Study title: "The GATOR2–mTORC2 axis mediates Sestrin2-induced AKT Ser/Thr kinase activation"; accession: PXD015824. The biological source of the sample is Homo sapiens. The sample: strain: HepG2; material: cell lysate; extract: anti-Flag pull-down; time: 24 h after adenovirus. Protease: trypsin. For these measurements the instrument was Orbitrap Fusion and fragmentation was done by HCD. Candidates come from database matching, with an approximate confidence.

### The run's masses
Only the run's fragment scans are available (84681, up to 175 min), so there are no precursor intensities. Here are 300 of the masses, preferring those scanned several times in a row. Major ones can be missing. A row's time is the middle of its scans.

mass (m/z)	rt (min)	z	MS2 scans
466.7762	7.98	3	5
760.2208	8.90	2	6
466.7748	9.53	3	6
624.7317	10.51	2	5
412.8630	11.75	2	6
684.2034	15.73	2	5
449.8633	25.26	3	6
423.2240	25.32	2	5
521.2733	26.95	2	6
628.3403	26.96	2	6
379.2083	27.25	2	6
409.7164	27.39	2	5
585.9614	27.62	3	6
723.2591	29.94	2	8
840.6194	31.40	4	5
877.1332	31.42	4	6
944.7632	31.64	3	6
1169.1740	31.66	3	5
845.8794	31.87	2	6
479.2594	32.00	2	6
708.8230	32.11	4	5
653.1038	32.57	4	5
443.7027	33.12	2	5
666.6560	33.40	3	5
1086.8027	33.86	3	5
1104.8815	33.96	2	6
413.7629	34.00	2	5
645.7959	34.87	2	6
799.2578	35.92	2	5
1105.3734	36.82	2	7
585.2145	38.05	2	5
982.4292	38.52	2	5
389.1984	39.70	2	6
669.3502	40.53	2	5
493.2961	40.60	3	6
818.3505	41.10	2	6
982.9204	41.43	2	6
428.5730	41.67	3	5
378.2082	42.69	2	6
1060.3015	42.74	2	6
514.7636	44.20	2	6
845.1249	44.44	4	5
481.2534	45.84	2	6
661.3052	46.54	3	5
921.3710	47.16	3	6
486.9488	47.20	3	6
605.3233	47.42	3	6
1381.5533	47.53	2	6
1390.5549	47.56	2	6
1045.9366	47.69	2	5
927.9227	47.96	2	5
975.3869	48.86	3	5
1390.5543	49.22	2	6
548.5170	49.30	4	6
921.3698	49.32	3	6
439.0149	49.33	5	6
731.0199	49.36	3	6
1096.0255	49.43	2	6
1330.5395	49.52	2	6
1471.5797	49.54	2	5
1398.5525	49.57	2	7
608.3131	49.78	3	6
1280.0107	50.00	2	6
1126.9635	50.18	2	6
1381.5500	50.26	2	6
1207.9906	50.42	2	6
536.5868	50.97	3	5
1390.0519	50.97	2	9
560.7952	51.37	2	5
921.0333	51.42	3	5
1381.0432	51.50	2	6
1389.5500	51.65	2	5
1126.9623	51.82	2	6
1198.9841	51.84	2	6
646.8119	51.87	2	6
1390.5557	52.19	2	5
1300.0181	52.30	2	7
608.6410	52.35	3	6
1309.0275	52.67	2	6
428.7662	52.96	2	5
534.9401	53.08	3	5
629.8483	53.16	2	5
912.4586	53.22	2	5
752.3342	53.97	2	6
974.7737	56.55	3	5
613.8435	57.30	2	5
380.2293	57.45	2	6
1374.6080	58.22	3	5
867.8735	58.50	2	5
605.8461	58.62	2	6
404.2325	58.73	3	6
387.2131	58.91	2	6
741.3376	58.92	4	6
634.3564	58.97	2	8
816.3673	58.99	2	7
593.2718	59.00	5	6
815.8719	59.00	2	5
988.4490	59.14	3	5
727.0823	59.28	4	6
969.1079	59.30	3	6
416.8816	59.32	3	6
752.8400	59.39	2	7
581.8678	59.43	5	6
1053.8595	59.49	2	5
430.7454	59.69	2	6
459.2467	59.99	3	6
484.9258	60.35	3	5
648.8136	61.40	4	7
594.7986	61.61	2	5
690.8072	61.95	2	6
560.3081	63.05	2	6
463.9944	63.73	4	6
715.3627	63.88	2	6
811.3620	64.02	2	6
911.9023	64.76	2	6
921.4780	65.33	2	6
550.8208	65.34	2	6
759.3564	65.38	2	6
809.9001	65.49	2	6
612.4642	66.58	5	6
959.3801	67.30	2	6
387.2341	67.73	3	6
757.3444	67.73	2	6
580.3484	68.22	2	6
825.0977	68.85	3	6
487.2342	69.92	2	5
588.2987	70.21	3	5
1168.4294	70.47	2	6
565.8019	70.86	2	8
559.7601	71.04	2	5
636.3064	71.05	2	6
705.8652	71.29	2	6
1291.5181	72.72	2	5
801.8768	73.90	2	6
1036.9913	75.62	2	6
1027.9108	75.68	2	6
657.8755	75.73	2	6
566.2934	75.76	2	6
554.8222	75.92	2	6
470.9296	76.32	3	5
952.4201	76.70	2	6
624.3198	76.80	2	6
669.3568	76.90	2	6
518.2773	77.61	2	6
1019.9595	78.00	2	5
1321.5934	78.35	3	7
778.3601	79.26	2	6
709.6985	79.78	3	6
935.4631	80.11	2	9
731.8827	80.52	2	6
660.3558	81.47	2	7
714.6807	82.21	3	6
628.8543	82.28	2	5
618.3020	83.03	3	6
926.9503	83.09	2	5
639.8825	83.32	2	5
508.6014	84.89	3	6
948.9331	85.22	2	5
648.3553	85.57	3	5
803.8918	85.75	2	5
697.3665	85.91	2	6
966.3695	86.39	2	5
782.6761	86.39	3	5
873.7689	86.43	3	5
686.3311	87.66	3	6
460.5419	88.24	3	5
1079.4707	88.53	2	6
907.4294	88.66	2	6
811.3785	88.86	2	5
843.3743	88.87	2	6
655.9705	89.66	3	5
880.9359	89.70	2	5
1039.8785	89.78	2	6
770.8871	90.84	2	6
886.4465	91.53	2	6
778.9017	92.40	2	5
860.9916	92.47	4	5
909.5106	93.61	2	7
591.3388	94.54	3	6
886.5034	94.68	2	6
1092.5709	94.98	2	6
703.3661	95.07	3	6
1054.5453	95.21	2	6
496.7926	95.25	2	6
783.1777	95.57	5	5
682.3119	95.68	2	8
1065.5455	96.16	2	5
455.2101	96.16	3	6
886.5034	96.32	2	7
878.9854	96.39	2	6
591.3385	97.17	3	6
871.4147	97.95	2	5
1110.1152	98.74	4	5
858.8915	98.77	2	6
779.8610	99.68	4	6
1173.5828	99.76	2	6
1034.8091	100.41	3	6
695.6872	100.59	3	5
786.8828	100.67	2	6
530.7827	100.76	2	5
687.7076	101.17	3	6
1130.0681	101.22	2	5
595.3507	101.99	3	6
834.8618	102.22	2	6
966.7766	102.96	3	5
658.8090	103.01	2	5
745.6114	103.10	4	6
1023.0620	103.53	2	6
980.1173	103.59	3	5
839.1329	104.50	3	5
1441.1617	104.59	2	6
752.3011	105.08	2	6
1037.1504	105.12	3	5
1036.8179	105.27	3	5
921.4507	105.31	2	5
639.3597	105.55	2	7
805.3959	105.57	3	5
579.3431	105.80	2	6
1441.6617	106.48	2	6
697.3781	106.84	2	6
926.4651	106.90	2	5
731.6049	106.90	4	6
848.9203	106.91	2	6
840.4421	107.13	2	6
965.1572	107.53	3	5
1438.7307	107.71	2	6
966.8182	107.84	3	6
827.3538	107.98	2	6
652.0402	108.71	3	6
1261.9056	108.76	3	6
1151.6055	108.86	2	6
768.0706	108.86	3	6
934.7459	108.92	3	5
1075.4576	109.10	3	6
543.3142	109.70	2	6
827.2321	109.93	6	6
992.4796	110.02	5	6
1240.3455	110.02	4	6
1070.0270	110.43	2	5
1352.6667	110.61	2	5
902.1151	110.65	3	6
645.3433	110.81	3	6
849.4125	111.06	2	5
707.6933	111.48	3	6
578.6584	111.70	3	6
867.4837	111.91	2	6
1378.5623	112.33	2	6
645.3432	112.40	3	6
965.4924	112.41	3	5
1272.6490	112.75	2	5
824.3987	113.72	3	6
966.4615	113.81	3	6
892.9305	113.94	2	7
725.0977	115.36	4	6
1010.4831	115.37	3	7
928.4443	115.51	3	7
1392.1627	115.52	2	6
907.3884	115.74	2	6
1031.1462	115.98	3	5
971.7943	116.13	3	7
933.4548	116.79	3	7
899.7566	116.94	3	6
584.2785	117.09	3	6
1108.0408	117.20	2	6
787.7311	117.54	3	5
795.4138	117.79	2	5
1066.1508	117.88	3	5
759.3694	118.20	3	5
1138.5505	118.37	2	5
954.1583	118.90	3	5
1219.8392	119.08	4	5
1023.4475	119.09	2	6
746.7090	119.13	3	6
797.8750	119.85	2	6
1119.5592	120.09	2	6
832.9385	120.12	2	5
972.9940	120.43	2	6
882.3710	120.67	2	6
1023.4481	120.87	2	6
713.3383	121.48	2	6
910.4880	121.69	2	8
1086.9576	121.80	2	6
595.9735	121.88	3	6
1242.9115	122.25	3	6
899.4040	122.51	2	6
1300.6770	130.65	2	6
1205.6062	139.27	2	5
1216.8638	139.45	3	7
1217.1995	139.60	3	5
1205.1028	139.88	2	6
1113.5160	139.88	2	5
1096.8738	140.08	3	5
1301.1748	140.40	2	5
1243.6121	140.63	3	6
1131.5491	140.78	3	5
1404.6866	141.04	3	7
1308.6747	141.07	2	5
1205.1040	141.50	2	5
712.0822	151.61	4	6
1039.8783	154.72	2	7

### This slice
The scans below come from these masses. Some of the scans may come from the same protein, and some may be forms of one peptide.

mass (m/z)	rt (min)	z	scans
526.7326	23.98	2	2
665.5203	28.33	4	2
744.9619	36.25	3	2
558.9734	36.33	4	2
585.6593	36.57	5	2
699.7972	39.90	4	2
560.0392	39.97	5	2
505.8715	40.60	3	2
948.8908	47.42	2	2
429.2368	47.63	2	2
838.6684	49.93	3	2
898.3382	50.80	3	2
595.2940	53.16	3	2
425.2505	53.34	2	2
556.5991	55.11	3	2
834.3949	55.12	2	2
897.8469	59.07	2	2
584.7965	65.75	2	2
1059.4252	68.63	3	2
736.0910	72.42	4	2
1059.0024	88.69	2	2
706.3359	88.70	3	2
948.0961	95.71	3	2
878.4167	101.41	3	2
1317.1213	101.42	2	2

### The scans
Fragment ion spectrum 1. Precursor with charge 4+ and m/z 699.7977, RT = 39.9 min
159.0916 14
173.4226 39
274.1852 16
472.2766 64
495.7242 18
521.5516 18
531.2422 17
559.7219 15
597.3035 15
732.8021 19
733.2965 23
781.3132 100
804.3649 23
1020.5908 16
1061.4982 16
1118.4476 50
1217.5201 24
Fragment annotation: 274.1852: y_2 | 597.3035: y_5 | 1118.4476: y_9 | 559.7219: y_9++ | 1217.5201: y_10 | 732.8021: y_12++ | 781.3132: y_13++ | 804.3649: b_7 | 495.7242: b_8++ | 1061.4982: b_9 | 531.2422: b_9++ | 159.0916: imm(W)
Likeliest peptide: IHEHGTEWASSPC[Carbamidomethyl]SVC[Carbamidomethyl]SC[Carbamidomethyl]NHGEVR (high)

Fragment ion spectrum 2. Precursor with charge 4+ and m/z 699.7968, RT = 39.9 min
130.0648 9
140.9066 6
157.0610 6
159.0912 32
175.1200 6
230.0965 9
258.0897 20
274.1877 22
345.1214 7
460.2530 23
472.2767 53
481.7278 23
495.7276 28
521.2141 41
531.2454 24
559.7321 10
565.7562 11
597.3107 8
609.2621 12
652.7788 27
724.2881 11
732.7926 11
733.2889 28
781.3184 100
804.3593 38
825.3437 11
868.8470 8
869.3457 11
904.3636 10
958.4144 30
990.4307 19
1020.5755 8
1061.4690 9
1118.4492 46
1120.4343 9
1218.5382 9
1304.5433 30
The same precursor as scan 1 and at about the same time. Recurring here: that scan's b_8++, b_9++, y_2, y_5, y_9, y_9++, y_12++ and y_13++.
Fragment annotation: 175.1200: y_1 | 274.1877: y_2 | 460.2530: y_4 | 597.3107: y_5 | 958.4144: y_8 | 1118.4492: y_9 | 559.7321: y_9++ | 609.2621: y_10++ | 1304.5433: y_11 | 652.7788: y_11++ | 732.7926: y_12++ | 781.3184: y_13++ | 521.2141: y_13+++ | 804.3593: b_7 | 990.4307: b_8 | 495.7276: b_8++ | 1061.4690: b_9 | 531.2454: b_9++ | 724.2881: y_12-NH3++ | 565.7562: b_10-H2O++ | 230.0965: internal PC[Carbamidomethyl]-CO | 258.0897: internal PC[Carbamidomethyl] | 345.1214: internal SPC[Carbamidomethyl] | 159.0912: imm(W)
Likeliest peptide: IHEHGTEWASSPC[Carbamidomethyl]SVC[Carbamidomethyl]SC[Carbamidomethyl]NHGEVR (very high)

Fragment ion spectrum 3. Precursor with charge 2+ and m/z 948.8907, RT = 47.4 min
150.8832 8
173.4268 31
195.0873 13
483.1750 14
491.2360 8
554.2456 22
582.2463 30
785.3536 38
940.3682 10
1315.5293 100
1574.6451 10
Fragment annotation: 785.3536: y_6 | 1315.5293: y_11 | 1574.6451: y_13 | 195.0873: b_2 | 483.1750: b_4 | 582.2463: b_5 | 940.3682: b_8 | 554.2456: a_5
Likeliest peptide: HGQC[Carbamidomethyl]VPTC[Carbamidomethyl]GDGFYQDR (high)

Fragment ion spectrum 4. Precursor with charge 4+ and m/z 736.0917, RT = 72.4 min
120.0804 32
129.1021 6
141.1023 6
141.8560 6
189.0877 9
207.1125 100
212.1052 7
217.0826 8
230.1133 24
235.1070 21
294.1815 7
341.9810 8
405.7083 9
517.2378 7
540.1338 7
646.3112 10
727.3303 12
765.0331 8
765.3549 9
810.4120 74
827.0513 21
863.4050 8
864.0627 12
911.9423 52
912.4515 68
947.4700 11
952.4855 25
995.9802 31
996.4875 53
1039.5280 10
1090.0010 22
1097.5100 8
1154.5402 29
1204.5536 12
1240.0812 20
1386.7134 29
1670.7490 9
Fragment annotation: 294.1815: y_2 | 810.4120: y_8 | 405.7083: y_8++ | 996.4875: y_10 | 1097.5100: y_11 | 1154.5402: y_12 | 646.3112: y_13++ | 1670.7490: y_16 | 1090.0010: y_21++ | 235.1070: b_2 | 129.1021: y_1-H2O | 517.2378: b_5-H2O | 207.1125: a_2 | 230.1133: internal TQ | 120.0804: imm(F)
Likeliest peptide: SFTQADISQGHVEYSHGTGEPGGSFAFK (high)

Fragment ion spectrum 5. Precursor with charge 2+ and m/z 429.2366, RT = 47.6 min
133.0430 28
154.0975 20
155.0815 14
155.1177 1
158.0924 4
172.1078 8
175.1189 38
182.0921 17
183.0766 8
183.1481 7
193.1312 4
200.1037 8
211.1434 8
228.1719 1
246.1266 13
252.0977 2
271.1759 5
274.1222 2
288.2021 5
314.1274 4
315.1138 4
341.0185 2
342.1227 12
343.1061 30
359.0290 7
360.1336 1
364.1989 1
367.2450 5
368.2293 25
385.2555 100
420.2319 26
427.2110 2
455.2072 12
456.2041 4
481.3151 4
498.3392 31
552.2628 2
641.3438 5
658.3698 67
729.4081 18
Fragment annotation: 175.1189: y_1 | 288.2021: y_2 | 385.2555: y_3 | 498.3392: y_4 | 658.3698: y_5 | 729.4081: y_6 | 200.1037: b_2 | 360.1336: b_3 | 158.0924: y_1-NH3 | 271.1759: y_2-NH3 | 367.2450: y_3-H2O | 368.2293: y_3-NH3 | 481.3151: y_4-NH3 | 641.3438: y_5-NH3 | 182.0921: b_2-H2O | 183.0766: b_2-NH3 | 342.1227: b_3-H2O | 343.1061: b_3-NH3 | 455.2072: b_4-H2O | 552.2628: b_5-H2O | 172.1078: a_2 | 420.2319: p-H2O++ | 183.1481: internal LP-CO | 211.1434: internal LP | 246.1266: internal C[Carbamidomethyl]L-CO | 274.1222: internal C[Carbamidomethyl]L | 133.0430: imm(C(cam))
Likeliest peptide: QAC[Carbamidomethyl]LPLR (very high)

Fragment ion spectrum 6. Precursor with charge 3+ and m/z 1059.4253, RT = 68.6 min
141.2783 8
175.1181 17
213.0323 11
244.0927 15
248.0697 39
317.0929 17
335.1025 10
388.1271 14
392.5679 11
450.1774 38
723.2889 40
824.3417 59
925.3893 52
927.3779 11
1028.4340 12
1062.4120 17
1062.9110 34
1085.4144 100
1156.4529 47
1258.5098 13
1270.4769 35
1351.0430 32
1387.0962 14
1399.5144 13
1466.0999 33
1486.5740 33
Fragment annotation: 175.1181: y_1 | 450.1774: y_3 | 723.2889: y_5 | 824.3417: y_6 | 925.3893: y_7 | 1085.4144: y_8 | 1156.4529: y_9 | 1270.4769: y_10 | 1399.5144: y_11 | 1486.5740: y_12 | 1062.4120: y_17++ | 248.0697: b_2 | 335.1025: b_3 | 317.0929: b_3-H2O | 388.1271: b_4-H2O | 244.0927: internal EN | 1062.9110: y_17++ isotope
Likeliest peptide: SC[Carbamidomethyl]SAAGQVYEHGEQWSENAC[Carbamidomethyl]TTC[Carbamidomethyl]IC[Carbamidomethyl]DR (very high)

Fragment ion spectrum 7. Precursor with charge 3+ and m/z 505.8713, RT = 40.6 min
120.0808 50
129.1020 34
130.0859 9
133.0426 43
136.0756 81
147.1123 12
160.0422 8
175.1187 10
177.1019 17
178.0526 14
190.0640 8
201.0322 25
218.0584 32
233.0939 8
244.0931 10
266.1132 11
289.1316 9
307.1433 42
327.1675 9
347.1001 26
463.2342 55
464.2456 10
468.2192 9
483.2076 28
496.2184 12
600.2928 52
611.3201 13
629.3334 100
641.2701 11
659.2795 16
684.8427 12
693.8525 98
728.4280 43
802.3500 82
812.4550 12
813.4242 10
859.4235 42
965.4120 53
Fragment annotation: 147.1123: y_1 | 307.1433: y_2 | 463.2342: y_4 | 600.2928: y_5 | 802.3500: y_7 | 965.4120: y_8 | 483.2076: y_8++ | 218.0584: b_2 | 347.1001: b_3 | 129.1020: y_1-H2O | 130.0859: y_1-NH3 | 289.1316: y_2-H2O | 641.2701: y_11-NH3++ | 133.0426: a_1 | 190.0640: a_2 | 244.0931: internal GEG | 120.0808: imm(F) | 136.0756: imm(Y)
Likeliest peptide: C[Carbamidomethyl]GEGFYSDHGVC[Carbamidomethyl]K (very high)

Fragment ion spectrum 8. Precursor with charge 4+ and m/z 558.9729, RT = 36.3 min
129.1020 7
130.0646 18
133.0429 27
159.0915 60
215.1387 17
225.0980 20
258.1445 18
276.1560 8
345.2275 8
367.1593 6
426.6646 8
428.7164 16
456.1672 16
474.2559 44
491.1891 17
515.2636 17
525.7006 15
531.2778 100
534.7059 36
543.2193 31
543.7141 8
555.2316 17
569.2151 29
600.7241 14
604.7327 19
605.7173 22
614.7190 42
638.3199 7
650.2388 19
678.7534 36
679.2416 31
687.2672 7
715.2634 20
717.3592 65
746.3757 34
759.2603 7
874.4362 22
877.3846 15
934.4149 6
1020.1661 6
Fragment annotation: 276.1560: y_2 | 474.2559: y_4 | 531.2778: y_5 | 717.3592: y_6 | 877.3846: y_7 | 934.4149: y_8 | 225.0980: b_2 | 456.1672: b_4 | 555.2316: b_5 | 715.2634: b_6 | 426.6646: b_7++ | 491.1891: b_8++ | 534.7059: b_9++ | 614.7190: b_10++ | 650.2388: b_11++ | 678.7534: b_12++ | 129.1020: y_1-H2O | 258.1445: y_2-H2O | 525.7006: b_9-H2O++ | 605.7173: b_10-H2O++ | 687.2672: a_6 | 133.0429: imm(C(cam)) | 159.0915: imm(W)
Likeliest peptide: HSC[Carbamidomethyl]AVC[Carbamidomethyl]HESC[Carbamidomethyl]AGC[Carbamidomethyl]WGPTEK (very high)

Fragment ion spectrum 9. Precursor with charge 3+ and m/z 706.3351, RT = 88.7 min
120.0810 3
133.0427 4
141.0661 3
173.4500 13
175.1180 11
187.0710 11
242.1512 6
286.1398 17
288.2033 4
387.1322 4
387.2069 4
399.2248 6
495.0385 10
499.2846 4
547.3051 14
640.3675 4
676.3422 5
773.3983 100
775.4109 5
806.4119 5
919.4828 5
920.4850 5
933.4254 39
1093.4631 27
Fragment annotation: 175.1180: y_1 | 288.2033: y_2 | 547.3051: y_4 | 676.3422: y_5 | 773.3983: y_6 | 387.2069: y_6++ | 933.4254: y_7 | 1093.4631: y_8 | 187.0710: b_2 | 286.1398: b_3 | 399.2248: b_4 | 640.3675: b_6 | 242.1512: internal LQ | 387.1322: internal C[Carbamidomethyl]PE | 133.0427: imm(C(cam))
Likeliest peptide: GEVLQIAANQC[Carbamidomethyl]C[Carbamidomethyl]PEC[Carbamidomethyl]VLR (very high)

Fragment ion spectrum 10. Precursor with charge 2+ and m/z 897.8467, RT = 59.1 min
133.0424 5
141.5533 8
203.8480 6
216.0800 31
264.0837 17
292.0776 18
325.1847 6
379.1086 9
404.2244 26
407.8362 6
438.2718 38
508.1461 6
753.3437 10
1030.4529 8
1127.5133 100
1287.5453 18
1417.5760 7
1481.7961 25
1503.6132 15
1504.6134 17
Fragment annotation: 404.2244: y_4 | 753.3437: y_7 | 1030.4529: y_10 | 1127.5133: y_11 | 1287.5453: y_12 | 1503.6132: y_14 | 292.0776: b_2 | 379.1086: b_3 | 508.1461: b_4 | 133.0424: a_1 | 264.0837: a_2 | 1504.6134: y_14 isotope
Likeliest peptide: C[Carbamidomethyl]MSEC[Carbamidomethyl]PGGYYADATGR (high)

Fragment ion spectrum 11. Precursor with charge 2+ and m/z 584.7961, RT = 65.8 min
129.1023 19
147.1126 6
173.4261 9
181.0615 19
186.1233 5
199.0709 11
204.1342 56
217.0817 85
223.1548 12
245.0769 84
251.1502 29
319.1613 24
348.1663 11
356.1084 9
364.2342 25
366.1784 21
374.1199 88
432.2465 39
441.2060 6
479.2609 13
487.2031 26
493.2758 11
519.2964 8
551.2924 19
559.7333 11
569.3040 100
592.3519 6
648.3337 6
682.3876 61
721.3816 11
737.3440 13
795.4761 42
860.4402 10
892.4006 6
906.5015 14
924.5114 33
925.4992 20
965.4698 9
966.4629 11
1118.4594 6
Fragment annotation: 147.1126: y_1 | 204.1342: y_2 | 319.1613: y_3 | 432.2465: y_4 | 569.3040: y_5 | 682.3876: y_6 | 795.4761: y_7 | 924.5114: y_8 | 245.0769: b_2 | 374.1199: b_3 | 487.2031: b_4 | 737.3440: b_6 | 129.1023: y_1-H2O | 186.1233: y_2-H2O | 551.2924: y_5-H2O | 906.5015: y_8-H2O | 356.1084: b_3-H2O | 217.0817: a_2 | 223.1548: internal IH-CO | 251.1502: internal IH | 364.2342: internal LIH | 366.1784: internal HLD | 479.2609: internal IHLD | 493.2758: internal ELIH
Likeliest peptide: DEELIHLDGK (very high)

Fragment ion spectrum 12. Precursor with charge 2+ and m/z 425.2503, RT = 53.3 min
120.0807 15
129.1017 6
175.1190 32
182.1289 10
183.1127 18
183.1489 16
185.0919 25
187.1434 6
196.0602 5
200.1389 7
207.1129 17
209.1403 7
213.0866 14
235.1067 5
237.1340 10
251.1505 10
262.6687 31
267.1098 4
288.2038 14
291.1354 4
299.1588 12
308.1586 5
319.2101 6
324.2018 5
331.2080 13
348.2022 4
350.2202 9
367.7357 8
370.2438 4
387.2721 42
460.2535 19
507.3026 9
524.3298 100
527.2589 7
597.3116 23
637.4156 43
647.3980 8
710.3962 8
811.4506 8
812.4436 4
Fragment annotation: 175.1190: y_1 | 288.2038: y_2 | 387.2721: y_3 | 524.3298: y_4 | 262.6687: y_4++ | 637.4156: y_5 | 319.2101: y_5++ | 367.7357: y_6++ | 213.0866: b_2 | 370.2438: y_3-NH3 | 507.3026: y_4-NH3 | 308.1586: b_3-H2O | 185.0919: a_2 | 209.1403: internal HV-CO | 237.1340: internal HV | 251.1505: internal LH | 348.2022: internal PLH | 350.2202: internal LHV
Likeliest peptide: DPLHVLR (very high)

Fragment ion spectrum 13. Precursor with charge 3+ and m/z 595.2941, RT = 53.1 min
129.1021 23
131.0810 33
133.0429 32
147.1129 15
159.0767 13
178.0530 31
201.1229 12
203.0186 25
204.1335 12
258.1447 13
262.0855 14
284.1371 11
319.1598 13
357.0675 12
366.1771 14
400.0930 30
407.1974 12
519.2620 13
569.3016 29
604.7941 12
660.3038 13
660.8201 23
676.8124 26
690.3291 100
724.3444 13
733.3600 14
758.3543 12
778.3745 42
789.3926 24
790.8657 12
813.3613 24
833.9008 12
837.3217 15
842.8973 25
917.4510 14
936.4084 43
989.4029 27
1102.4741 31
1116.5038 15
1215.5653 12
Compared with scan 11, this peptide measures about 615.28 Da heavier. Recurring here: scan 11's y_1, y_2, y_3 and y_5. Moved by the same mass: that scan's b_3 to 989.4029 (b_8 here), b_4 to 1102.4741 (b_9 here).
Fragment annotation: 147.1129: y_1 | 204.1335: y_2 | 319.1598: y_3 | 569.3016: y_5 | 778.3745: y_13++ | 842.8973: y_14++ | 989.4029: b_8 | 1102.4741: b_9 | 1215.5653: b_10 | 676.8124: b_11++ | 733.3600: b_12++ | 790.8657: b_13++ | 129.1021: y_1-H2O | 833.9008: y_14-H2O++ | 724.3444: b_12-H2O++ | 201.1229: a_2 | 366.1771: internal HLD | 133.0429: imm(C(cam))
Likeliest peptide: VEC[Carbamidomethyl]ARDEELIHLDGK (very high)
Likely co-fragmented peptide: GTC[Carbamidomethyl]EQGPHQVPWMEK [z=3] - 159.0767: b_2 | 407.1974: y_3 | 690.3291: y_5 | 789.3926: y_6 | 917.4510: y_7

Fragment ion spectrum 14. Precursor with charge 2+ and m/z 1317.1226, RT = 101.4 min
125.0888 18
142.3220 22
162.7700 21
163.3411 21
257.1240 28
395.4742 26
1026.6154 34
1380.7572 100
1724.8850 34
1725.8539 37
Fragment annotation: 1026.6154: y_10 | 1380.7572: y_13 | 1724.8850: y_16 | 257.1240: b_3
Likeliest peptide: GAQVTC[Carbamidomethyl]YEPSC[Carbamidomethyl]PPC[Carbamidomethyl]PVGTLALEVK (low)

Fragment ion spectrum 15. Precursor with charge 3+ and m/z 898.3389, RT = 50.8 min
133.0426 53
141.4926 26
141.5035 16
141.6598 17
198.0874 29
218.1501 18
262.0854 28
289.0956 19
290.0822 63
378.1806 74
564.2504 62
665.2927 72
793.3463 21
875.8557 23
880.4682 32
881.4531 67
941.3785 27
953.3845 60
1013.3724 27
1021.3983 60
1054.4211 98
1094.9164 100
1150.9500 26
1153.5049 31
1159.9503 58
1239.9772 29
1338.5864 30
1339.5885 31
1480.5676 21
Fragment annotation: 218.1501: y_2 | 378.1806: y_3 | 564.2504: y_5 | 665.2927: y_6 | 793.3463: y_7 | 953.3845: y_8 | 1054.4211: y_9 | 1153.5049: y_10 | 1338.5864: y_12 | 875.8557: y_15++ | 941.3785: y_16++ | 1021.3983: y_17++ | 1094.9164: y_18++ | 1150.9500: y_19-NH3++ | 198.0874: b_3-H2O | 262.0854: internal TC[Carbamidomethyl] | 289.0956: internal C[Carbamidomethyl]Q | 290.0822: internal C[Carbamidomethyl]E | 133.0426: imm(C(cam)) | 1339.5885: y_12 isotope
Likeliest peptide: GSAC[Carbamidomethyl]EFC[Carbamidomethyl]MC[Carbamidomethyl]DHGQVTC[Carbamidomethyl]QTGEC[Carbamidomethyl]AK (very high)

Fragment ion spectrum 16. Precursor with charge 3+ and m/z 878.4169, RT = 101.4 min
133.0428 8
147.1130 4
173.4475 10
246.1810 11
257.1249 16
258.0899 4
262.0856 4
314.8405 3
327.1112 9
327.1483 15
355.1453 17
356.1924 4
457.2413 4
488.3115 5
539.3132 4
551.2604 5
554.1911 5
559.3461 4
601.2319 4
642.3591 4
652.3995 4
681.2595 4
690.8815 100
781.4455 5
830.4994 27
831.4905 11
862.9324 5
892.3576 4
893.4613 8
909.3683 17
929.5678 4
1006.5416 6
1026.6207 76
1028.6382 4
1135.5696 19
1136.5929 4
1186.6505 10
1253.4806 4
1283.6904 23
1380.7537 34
Fragment annotation: 147.1130: y_1 | 246.1810: y_2 | 488.3115: y_4 | 559.3461: y_5 | 830.4994: y_8 | 929.5678: y_9 | 1026.6207: y_10 | 1186.6505: y_11 | 642.3591: y_12++ | 1380.7537: y_13 | 690.8815: y_13++ | 862.9324: y_16++ | 257.1249: b_3 | 356.1924: b_4 | 457.2413: b_5 | 892.3576: b_8-NH3 | 258.0899: internal C[Carbamidomethyl]P | 262.0856: internal TC[Carbamidomethyl] | 355.1453: internal C[Carbamidomethyl]PP | 554.1911: internal TC[Carbamidomethyl]YE | 133.0428: imm(C(cam))
Likeliest peptide: GAQVTC[Carbamidomethyl]YEPSC[Carbamidomethyl]PPC[Carbamidomethyl]PVGTLALEVK (very high)

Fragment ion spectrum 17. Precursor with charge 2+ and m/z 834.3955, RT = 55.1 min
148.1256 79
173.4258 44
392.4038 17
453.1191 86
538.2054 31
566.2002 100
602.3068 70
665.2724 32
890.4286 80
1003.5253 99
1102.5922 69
Fragment annotation: 602.3068: y_5 | 890.4286: y_7 | 1003.5253: y_8 | 1102.5922: y_9 | 453.1191: b_4 | 566.2002: b_5 | 665.2724: b_6 | 538.2054: a_5
Likeliest peptide: C[Pyro-carbamidomethyl]HGDIVIC[Carbamidomethyl]KPAVC[Carbamidomethyl]R (very low)

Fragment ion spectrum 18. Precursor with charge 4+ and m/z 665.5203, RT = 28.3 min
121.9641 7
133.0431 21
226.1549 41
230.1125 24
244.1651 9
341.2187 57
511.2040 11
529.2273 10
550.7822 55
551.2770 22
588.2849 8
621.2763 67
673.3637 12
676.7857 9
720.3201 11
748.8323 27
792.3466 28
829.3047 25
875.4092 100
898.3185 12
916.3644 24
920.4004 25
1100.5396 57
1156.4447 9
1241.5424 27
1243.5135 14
Fragment annotation: 244.1651: y_2 | 341.2187: y_3 | 588.2849: y_5 | 920.4004: y_8 | 529.2273: y_9++ | 1241.5424: y_11 | 621.2763: y_11++ | 720.3201: y_13++ | 748.8323: y_14++ | 792.3466: y_15++ | 511.2040: b_4 | 829.3047: b_7 | 226.1549: y_2-H2O | 898.3185: b_8-H2O | 133.0431: imm(C(cam))
Likeliest peptide: VC[Carbamidomethyl]HNSC[Carbamidomethyl]ASC[Carbamidomethyl]SGPTPSHC[Carbamidomethyl]TAC[Carbamidomethyl]SPPK (high)

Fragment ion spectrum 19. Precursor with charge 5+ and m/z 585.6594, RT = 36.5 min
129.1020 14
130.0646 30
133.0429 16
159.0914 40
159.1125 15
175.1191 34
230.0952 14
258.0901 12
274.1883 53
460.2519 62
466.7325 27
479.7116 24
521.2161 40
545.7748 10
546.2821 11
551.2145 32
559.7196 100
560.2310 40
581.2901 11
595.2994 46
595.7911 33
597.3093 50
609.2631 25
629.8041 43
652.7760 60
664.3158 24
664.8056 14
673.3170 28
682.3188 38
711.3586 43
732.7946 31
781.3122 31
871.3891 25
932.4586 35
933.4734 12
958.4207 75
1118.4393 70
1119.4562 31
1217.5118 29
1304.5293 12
Relative to scan 1, this peptide measures about 128.10 Da heavier. Recurring here: scan 1's y_2, y_5, y_9, y_9++, y_10, y_12++ and y_13++. Shifted by that mass, divided by the ion's charge: scan 1's b_7 to 932.4586 (b_8 here), b_9++ to 595.2994 (b_10++ here).
Fragment annotation: 175.1191: y_1 | 274.1883: y_2 | 460.2519: y_4 | 597.3093: y_5 | 711.3586: y_6 | 871.3891: y_7 | 958.4207: y_8 | 479.7116: y_8++ | 1118.4393: y_9 | 559.7196: y_9++ | 1217.5118: y_10 | 609.2631: y_10++ | 1304.5293: y_11 | 652.7760: y_11++ | 732.7946: y_12++ | 781.3122: y_13++ | 521.2161: y_13+++ | 932.4586: b_8 | 466.7325: b_8++ | 595.2994: b_10++ | 682.3188: b_12++ | 551.2145: y_9-NH3++ | 629.8041: b_11-H2O++ | 673.3170: b_12-H2O++ | 230.0952: internal PC[Carbamidomethyl]-CO | 258.0901: internal PC[Carbamidomethyl] | 133.0429: imm(C(cam)) | 159.0914: imm(W)
Likeliest peptide: KIHEHGTEWASSPC[Carbamidomethyl]SVC[Carbamidomethyl]SC[Carbamidomethyl]NHGEVR (very high)

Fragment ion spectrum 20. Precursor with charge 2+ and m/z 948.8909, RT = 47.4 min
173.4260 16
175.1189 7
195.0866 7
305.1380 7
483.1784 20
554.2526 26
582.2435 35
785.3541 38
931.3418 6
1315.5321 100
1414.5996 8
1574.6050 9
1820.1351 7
The same precursor as scan 3 and at about the same time. Shared peaks include that scan's b_2, b_4, b_5, y_6 and y_11.
Fragment annotation: 175.1189: y_1 | 785.3541: y_6 | 1315.5321: y_11 | 1414.5996: y_12 | 195.0866: b_2 | 483.1784: b_4 | 582.2435: b_5 | 305.1380: b_3-H2O
Likeliest peptide: HGQC[Carbamidomethyl]VPTC[Carbamidomethyl]GDGFYQDR (high)

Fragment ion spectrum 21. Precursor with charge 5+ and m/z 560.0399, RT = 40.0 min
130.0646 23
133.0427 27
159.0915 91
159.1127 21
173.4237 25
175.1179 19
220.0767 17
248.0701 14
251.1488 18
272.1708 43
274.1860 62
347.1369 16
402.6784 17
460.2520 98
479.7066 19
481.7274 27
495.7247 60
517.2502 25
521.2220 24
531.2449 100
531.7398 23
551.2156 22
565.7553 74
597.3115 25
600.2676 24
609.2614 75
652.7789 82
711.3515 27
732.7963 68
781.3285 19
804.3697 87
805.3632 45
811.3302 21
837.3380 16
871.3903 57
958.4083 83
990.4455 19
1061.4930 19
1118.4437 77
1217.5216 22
Same neutral mass as scan 1, in a different charge state and at about the same time. The peaks in common include that scan's b_9, b_9++, y_2, y_5, y_9, y_10, y_12++ and y_13++.
Fragment annotation: 175.1179: y_1 | 274.1860: y_2 | 460.2520: y_4 | 597.3115: y_5 | 711.3515: y_6 | 871.3903: y_7 | 958.4083: y_8 | 479.7066: y_8++ | 1118.4437: y_9 | 1217.5216: y_10 | 609.2614: y_10++ | 652.7789: y_11++ | 732.7963: y_12++ | 781.3285: y_13++ | 521.2220: y_13+++ | 251.1488: b_2 | 517.2502: b_4 | 804.3697: b_7 | 402.6784: b_7++ | 990.4455: b_8 | 495.7247: b_8++ | 1061.4930: b_9 | 531.2449: b_9++ | 551.2156: y_9-NH3++ | 600.2676: y_10-H2O++ | 565.7553: b_10-H2O++ | 220.0767: internal C[Carbamidomethyl]S-CO | 248.0701: internal C[Carbamidomethyl]S | 347.1369: internal C[Carbamidomethyl]SV | 133.0427: imm(C(cam)) | 159.0915: imm(W)
Likeliest peptide: IHEHGTEWASSPC[Carbamidomethyl]SVC[Carbamidomethyl]SC[Carbamidomethyl]NHGEVR (very high)

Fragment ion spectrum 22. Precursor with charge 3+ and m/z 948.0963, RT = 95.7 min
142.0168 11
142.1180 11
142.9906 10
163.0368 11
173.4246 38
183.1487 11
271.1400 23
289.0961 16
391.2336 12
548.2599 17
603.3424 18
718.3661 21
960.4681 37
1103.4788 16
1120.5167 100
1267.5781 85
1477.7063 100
Fragment annotation: 603.3424: y_5 | 718.3661: y_6 | 960.4681: y_8 | 1120.5167: y_9 | 1267.5781: y_10 | 1477.7063: y_12 | 271.1400: b_3 | 1103.4788: y_9-NH3 | 289.0961: internal QC[Carbamidomethyl]
Likeliest peptide: NGVAQC[Carbamidomethyl]FTAQC[Carbamidomethyl]QPLFC[Carbamidomethyl]NQDETVVR (high)

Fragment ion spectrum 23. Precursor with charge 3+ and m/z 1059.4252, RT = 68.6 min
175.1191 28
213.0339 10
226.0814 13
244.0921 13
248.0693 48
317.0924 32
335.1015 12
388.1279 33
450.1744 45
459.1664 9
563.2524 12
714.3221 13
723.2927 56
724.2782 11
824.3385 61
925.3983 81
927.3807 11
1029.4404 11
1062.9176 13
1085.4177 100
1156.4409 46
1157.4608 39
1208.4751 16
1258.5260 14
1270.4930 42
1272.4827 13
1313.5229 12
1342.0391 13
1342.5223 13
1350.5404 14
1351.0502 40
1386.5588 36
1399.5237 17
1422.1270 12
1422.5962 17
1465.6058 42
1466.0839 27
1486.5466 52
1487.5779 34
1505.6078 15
Same precursor as scan 6 and at about the same time. The peaks in common include scan 6's y_5, y_6, y_7, y_8, y_9, y_10, y_11 and y_12.
Fragment annotation: 175.1191: y_1 | 450.1744: y_3 | 563.2524: y_4 | 723.2927: y_5 | 824.3385: y_6 | 925.3983: y_7 | 1085.4177: y_8 | 1156.4409: y_9 | 1270.4930: y_10 | 1399.5237: y_11 | 1486.5466: y_12 | 1208.4751: y_19++ | 1350.5404: y_22++ | 248.0693: b_2 | 335.1015: b_3 | 1313.5229: y_21-NH3++ | 1342.0391: y_22-NH3++ | 317.0924: b_3-H2O | 388.1279: b_4-H2O | 459.1664: b_5-H2O | 1487.5779: b_14-NH3 | 226.0814: internal EN-H2O | 244.0921: internal EN | 1351.0502: y_22++ isotope
Likeliest peptide: SC[Carbamidomethyl]SAAGQVYEHGEQWSENAC[Carbamidomethyl]TTC[Carbamidomethyl]IC[Carbamidomethyl]DR (very high)

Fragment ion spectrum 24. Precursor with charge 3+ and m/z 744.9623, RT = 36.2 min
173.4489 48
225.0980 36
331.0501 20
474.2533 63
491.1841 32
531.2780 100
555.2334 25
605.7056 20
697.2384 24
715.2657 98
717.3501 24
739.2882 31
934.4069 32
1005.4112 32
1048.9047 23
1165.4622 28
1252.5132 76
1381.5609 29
Same neutral mass as scan 8, in a different charge state and at about the same time. The peaks in common include scan 8's b_2, b_5, b_6, b_8++, y_4, y_5, y_6 and y_8.
Fragment annotation: 474.2533: y_4 | 531.2780: y_5 | 717.3501: y_6 | 934.4069: y_8 | 1165.4622: y_10 | 1252.5132: y_11 | 1381.5609: y_12 | 225.0980: b_2 | 555.2334: b_5 | 715.2657: b_6 | 491.1841: b_8++ | 605.7056: b_10-H2O++ | 739.2882: p-NH3+++
Likeliest peptide: HSC[Carbamidomethyl]AVC[Carbamidomethyl]HESC[Carbamidomethyl]AGC[Carbamidomethyl]WGPTEK (very high)

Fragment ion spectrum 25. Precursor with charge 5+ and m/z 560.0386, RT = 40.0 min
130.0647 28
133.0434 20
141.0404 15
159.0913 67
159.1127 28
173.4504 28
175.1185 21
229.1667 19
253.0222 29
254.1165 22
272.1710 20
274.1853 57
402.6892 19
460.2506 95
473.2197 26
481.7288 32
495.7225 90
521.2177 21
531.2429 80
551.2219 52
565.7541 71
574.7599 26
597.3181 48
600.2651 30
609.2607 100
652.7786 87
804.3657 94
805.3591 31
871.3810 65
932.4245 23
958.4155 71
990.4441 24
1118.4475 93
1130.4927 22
Same neutral mass as scan 2, in a different charge state and at about the same time. Shared peaks include scan 2's y_2, y_4, y_5, y_8, y_9, y_10++, y_11++ and y_13+++.
Fragment annotation: 175.1185: y_1 | 274.1853: y_2 | 460.2506: y_4 | 597.3181: y_5 | 871.3810: y_7 | 958.4155: y_8 | 1118.4475: y_9 | 609.2607: y_10++ | 652.7786: y_11++ | 521.2177: y_13+++ | 804.3657: b_7 | 402.6892: b_7++ | 990.4441: b_8 | 495.7225: b_8++ | 531.2429: b_9++ | 574.7599: b_10++ | 551.2219: y_9-NH3++ | 600.2651: y_10-H2O++ | 1130.4927: b_10-H2O | 565.7541: b_10-H2O++ | 133.0434: imm(C(cam)) | 159.0913: imm(W)
Likeliest peptide: IHEHGTEWASSPC[Carbamidomethyl]SVC[Carbamidomethyl]SC[Carbamidomethyl]NHGEVR (very high)

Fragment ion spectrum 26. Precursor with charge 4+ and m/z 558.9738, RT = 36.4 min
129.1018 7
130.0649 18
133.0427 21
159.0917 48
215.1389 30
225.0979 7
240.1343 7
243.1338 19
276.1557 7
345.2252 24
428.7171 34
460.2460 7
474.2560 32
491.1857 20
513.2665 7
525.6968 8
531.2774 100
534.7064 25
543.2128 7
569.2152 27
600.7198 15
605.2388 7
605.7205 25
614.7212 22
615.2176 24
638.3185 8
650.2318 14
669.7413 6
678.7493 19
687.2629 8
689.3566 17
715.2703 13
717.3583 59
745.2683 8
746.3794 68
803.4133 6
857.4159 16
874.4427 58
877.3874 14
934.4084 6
Same neutral mass as scan 24, in a different charge state and at about the same time. Recurring here: scan 24's b_2, b_6, b_8++, y_4, y_5, y_6 and y_8.
Fragment annotation: 276.1557: y_2 | 474.2560: y_4 | 531.2774: y_5 | 717.3583: y_6 | 877.3874: y_7 | 934.4084: y_8 | 225.0979: b_2 | 715.2703: b_6 | 491.1857: b_8++ | 534.7064: b_9++ | 614.7212: b_10++ | 650.2318: b_11++ | 678.7493: b_12++ | 129.1018: y_1-H2O | 513.2665: y_5-H2O | 525.6968: b_9-H2O++ | 605.7205: b_10-H2O++ | 669.7413: b_12-H2O++ | 133.0427: imm(C(cam)) | 159.0917: imm(W) | 615.2176: b_10++ isotope
Likeliest peptide: HSC[Carbamidomethyl]AVC[Carbamidomethyl]HESC[Carbamidomethyl]AGC[Carbamidomethyl]WGPTEK (very high)

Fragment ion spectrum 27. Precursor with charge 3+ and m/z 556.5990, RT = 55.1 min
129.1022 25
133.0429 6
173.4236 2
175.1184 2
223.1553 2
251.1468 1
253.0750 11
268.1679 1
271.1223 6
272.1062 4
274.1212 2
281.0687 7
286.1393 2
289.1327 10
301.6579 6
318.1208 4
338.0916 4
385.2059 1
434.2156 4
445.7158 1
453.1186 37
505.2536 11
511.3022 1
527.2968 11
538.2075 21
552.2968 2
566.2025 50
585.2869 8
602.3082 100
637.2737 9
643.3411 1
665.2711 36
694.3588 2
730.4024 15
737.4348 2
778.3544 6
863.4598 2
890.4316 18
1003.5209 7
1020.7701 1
Fragment annotation: 175.1184: y_1 | 434.2156: y_3 | 505.2536: y_4 | 602.3082: y_5 | 301.6579: y_5++ | 730.4024: y_6 | 890.4316: y_7 | 445.7158: y_7++ | 1003.5209: y_8 | 694.3588: y_12++ | 281.0687: b_2 | 338.0916: b_3 | 453.1186: b_4 | 566.2025: b_5 | 665.2711: b_6 | 778.3544: b_7 | 318.1208: y_2-NH3 | 585.2869: y_5-NH3 | 253.0750: a_2 | 538.2075: a_5 | 637.2737: a_6 | 268.1679: internal PAV | 274.1212: internal IC[Carbamidomethyl] | 286.1393: internal GDI | 289.1327: internal C[Carbamidomethyl]K | 385.2059: internal GDIV | 133.0429: imm(C(cam))
Likeliest peptide: C[Pyro-carbamidomethyl]HGDIVIC[Carbamidomethyl]KPAVC[Carbamidomethyl]R (moderate)

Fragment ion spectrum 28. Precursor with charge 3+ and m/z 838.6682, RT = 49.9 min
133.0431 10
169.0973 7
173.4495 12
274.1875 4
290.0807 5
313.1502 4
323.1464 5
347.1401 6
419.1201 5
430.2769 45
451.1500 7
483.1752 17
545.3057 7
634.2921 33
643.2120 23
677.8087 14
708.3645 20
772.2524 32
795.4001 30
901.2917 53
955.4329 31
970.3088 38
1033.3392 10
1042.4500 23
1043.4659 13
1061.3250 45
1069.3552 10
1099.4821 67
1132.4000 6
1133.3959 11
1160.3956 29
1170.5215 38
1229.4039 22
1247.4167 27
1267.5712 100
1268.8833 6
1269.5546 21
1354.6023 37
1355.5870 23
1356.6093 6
Fragment annotation: 274.1875: y_2 | 430.2769: y_4 | 545.3057: y_5 | 708.3645: y_6 | 795.4001: y_7 | 955.4329: y_8 | 1042.4500: y_9 | 1099.4821: y_10 | 1170.5215: y_11 | 1267.5712: y_12 | 634.2921: y_12++ | 1354.6023: y_13 | 677.8087: y_13++ | 323.1464: b_3 | 483.1752: b_4 | 643.2120: b_5 | 772.2524: b_6 | 901.2917: b_7 | 451.1500: b_7++ | 1061.3250: b_8 | 1160.3956: b_9 | 1247.4167: b_10 | 1229.4039: b_10-H2O | 1132.4000: a_9 | 169.0973: internal PA | 290.0807: internal C[Carbamidomethyl]E | 313.1502: internal SPAG | 347.1401: internal C[Carbamidomethyl]VS | 419.1201: internal C[Carbamidomethyl]EE | 133.0431: imm(C(cam))
Likeliest peptide: HGQC[Carbamidomethyl]C[Carbamidomethyl]EEC[Carbamidomethyl]VSPAGSC[Carbamidomethyl]SYDGVVR (very high)

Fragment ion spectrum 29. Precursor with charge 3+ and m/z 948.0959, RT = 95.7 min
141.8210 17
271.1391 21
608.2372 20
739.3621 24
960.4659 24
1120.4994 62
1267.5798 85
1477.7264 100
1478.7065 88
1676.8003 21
Same precursor as scan 22 and at about the same time. Shared peaks include scan 22's b_3, y_8, y_9, y_10 and y_12.
Fragment annotation: 960.4659: y_8 | 1120.4994: y_9 | 1267.5798: y_10 | 1477.7264: y_12 | 739.3621: y_12++ | 271.1391: b_3
Likeliest peptide: NGVAQC[Carbamidomethyl]FTAQC[Carbamidomethyl]QPLFC[Carbamidomethyl]NQDETVVR (low)

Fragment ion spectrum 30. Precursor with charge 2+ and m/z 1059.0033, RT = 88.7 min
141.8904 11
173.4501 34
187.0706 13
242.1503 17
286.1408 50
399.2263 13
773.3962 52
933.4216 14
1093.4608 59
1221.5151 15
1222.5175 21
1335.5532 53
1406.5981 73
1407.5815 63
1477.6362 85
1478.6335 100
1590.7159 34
Same neutral mass as scan 9, at another charge and at about the same time. The peaks in common include that scan's b_2, b_3, b_4, y_6, y_7 and y_8.
Fragment annotation: 773.3962: y_6 | 933.4216: y_7 | 1093.4608: y_8 | 1221.5151: y_9 | 1335.5532: y_10 | 1406.5981: y_11 | 1477.6362: y_12 | 1590.7159: y_13 | 187.0706: b_2 | 286.1408: b_3 | 399.2263: b_4 | 242.1503: internal LQ | 1222.5175: y_9 isotope | 1478.6335: y_12 isotope
Likeliest peptide: GEVLQIAANQC[Carbamidomethyl]C[Carbamidomethyl]PEC[Carbamidomethyl]VLR (very high)

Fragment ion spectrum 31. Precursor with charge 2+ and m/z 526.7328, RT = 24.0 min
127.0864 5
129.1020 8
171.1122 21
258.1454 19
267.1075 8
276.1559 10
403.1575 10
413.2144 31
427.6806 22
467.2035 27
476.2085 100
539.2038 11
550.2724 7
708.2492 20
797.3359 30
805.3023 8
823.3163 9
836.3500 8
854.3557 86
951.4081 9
Fragment annotation: 276.1559: y_2 | 413.2144: y_3 | 550.2724: y_4 | 797.3359: y_6 | 854.3557: y_7 | 427.6806: y_7++ | 951.4081: y_8 | 476.2085: y_8++ | 129.1020: y_1-H2O | 258.1454: y_2-H2O | 836.3500: y_7-H2O | 467.2035: y_8-H2O++ | 171.1122: a_2 | 267.1075: internal HE | 539.2038: internal PGSC[Carbamidomethyl]H
Likeliest peptide: TPGSC[Carbamidomethyl]HHEK (very high)

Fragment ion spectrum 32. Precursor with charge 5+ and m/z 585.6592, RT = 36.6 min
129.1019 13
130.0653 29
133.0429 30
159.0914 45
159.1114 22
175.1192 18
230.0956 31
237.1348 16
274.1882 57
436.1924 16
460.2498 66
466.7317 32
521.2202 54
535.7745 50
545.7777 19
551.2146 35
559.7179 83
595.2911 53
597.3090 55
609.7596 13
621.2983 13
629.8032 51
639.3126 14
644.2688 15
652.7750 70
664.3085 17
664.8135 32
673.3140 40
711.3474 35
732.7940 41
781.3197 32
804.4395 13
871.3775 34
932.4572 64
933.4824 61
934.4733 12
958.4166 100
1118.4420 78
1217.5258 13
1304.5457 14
Same precursor as scan 19 and at about the same time. Shared peaks include that scan's y_9, y_9++, y_10, y_11, y_11++, y_12++, y_13++ and y_13+++.
Fragment annotation: 175.1192: y_1 | 274.1882: y_2 | 460.2498: y_4 | 597.3090: y_5 | 711.3474: y_6 | 871.3775: y_7 | 436.1924: y_7++ | 958.4166: y_8 | 1118.4420: y_9 | 559.7179: y_9++ | 1217.5258: y_10 | 1304.5457: y_11 | 652.7750: y_11++ | 732.7940: y_12++ | 781.3197: y_13++ | 521.2202: y_13+++ | 932.4572: b_8 | 466.7317: b_8++ | 595.2911: b_10++ | 551.2146: y_9-NH3++ | 644.2688: y_11-NH3++ | 629.8032: b_11-H2O++ | 673.3140: b_12-H2O++ | 133.0429: imm(C(cam)) | 159.0914: imm(W)
Likeliest peptide: KIHEHGTEWASSPC[Carbamidomethyl]SVC[Carbamidomethyl]SC[Carbamidomethyl]NHGEVR (very high)

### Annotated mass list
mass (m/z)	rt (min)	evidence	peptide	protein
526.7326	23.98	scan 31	TPGSC[Carbamidomethyl]HHEK	FRAS1
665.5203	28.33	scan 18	VC[Carbamidomethyl]HNSC[Carbamidomethyl]ASC[Carbamidomethyl]SGPTPSHC[Carbamidomethyl]TAC[Carbamidomethyl]SPPK	FRAS1
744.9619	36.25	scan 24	HSC[Carbamidomethyl]AVC[Carbamidomethyl]HESC[Carbamidomethyl]AGC[Carbamidomethyl]WGPTEK	FRAS1
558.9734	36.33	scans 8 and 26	HSC[Carbamidomethyl]AVC[Carbamidomethyl]HESC[Carbamidomethyl]AGC[Carbamidomethyl]WGPTEK	FRAS1
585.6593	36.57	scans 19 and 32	KIHEHGTEWASSPC[Carbamidomethyl]SVC[Carbamidomethyl]SC[Carbamidomethyl]NHGEVR	FRAS1
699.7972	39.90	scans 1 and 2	IHEHGTEWASSPC[Carbamidomethyl]SVC[Carbamidomethyl]SC[Carbamidomethyl]NHGEVR	FRAS1
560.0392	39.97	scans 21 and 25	IHEHGTEWASSPC[Carbamidomethyl]SVC[Carbamidomethyl]SC[Carbamidomethyl]NHGEVR	FRAS1
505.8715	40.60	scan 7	C[Carbamidomethyl]GEGFYSDHGVC[Carbamidomethyl]K	FRAS1
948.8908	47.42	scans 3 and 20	HGQC[Carbamidomethyl]VPTC[Carbamidomethyl]GDGFYQDR	FRAS1
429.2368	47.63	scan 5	QAC[Carbamidomethyl]LPLR	FRAS1
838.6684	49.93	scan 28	HGQC[Carbamidomethyl]C[Carbamidomethyl]EEC[Carbamidomethyl]VSPAGSC[Carbamidomethyl]SYDGVVR	FRAS1
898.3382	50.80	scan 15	GSAC[Carbamidomethyl]EFC[Carbamidomethyl]MC[Carbamidomethyl]DHGQVTC[Carbamidomethyl]QTGEC[Carbamidomethyl]AK	FRAS1
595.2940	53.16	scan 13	VEC[Carbamidomethyl]ARDEELIHLDGK	FRAS1
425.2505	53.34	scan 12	DPLHVLR	FRAS1
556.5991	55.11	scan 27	C[Pyro-carbamidomethyl]HGDIVIC[Carbamidomethyl]KPAVC[Carbamidomethyl]R (uncertain)	FRAS1, if the peptide is right
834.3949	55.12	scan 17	C[Pyro-carbamidomethyl]HGDIVIC[Carbamidomethyl]KPAVC[Carbamidomethyl]R (only a guess)	FRAS1, if the peptide is right
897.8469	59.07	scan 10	C[Carbamidomethyl]MSEC[Carbamidomethyl]PGGYYADATGR	FRAS1
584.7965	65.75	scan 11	DEELIHLDGK	FRAS1
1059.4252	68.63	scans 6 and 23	SC[Carbamidomethyl]SAAGQVYEHGEQWSENAC[Carbamidomethyl]TTC[Carbamidomethyl]IC[Carbamidomethyl]DR	FRAS1
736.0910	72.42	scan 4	SFTQADISQGHVEYSHGTGEPGGSFAFK	a variant or close relative of FRAS1
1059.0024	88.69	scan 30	GEVLQIAANQC[Carbamidomethyl]C[Carbamidomethyl]PEC[Carbamidomethyl]VLR	FRAS1
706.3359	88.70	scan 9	GEVLQIAANQC[Carbamidomethyl]C[Carbamidomethyl]PEC[Carbamidomethyl]VLR	FRAS1
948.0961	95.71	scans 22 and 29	NGVAQC[Carbamidomethyl]FTAQC[Carbamidomethyl]QPLFC[Carbamidomethyl]NQDETVVR	FRAS1
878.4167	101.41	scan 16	GAQVTC[Carbamidomethyl]YEPSC[Carbamidomethyl]PPC[Carbamidomethyl]PVGTLALEVK	FRAS1
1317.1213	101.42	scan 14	GAQVTC[Carbamidomethyl]YEPSC[Carbamidomethyl]PPC[Carbamidomethyl]PVGTLALEVK (uncertain)	FRAS1, if the peptide is right

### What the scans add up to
- Scans 1, 2, 3, 4, 5, 6, 7, 8, 9, 10, 11, 12, 13, 15, 16, 18, 19, 20, 21, 22, 23, 24, 25, 26, 28, 30, 31 and 32: 19 peptides of Extracellular matrix organizing protein FRAS1 (FRAS1, Q86XX4) or of its close relatives. Scans 14, 17, 27 and 29 may belong here too.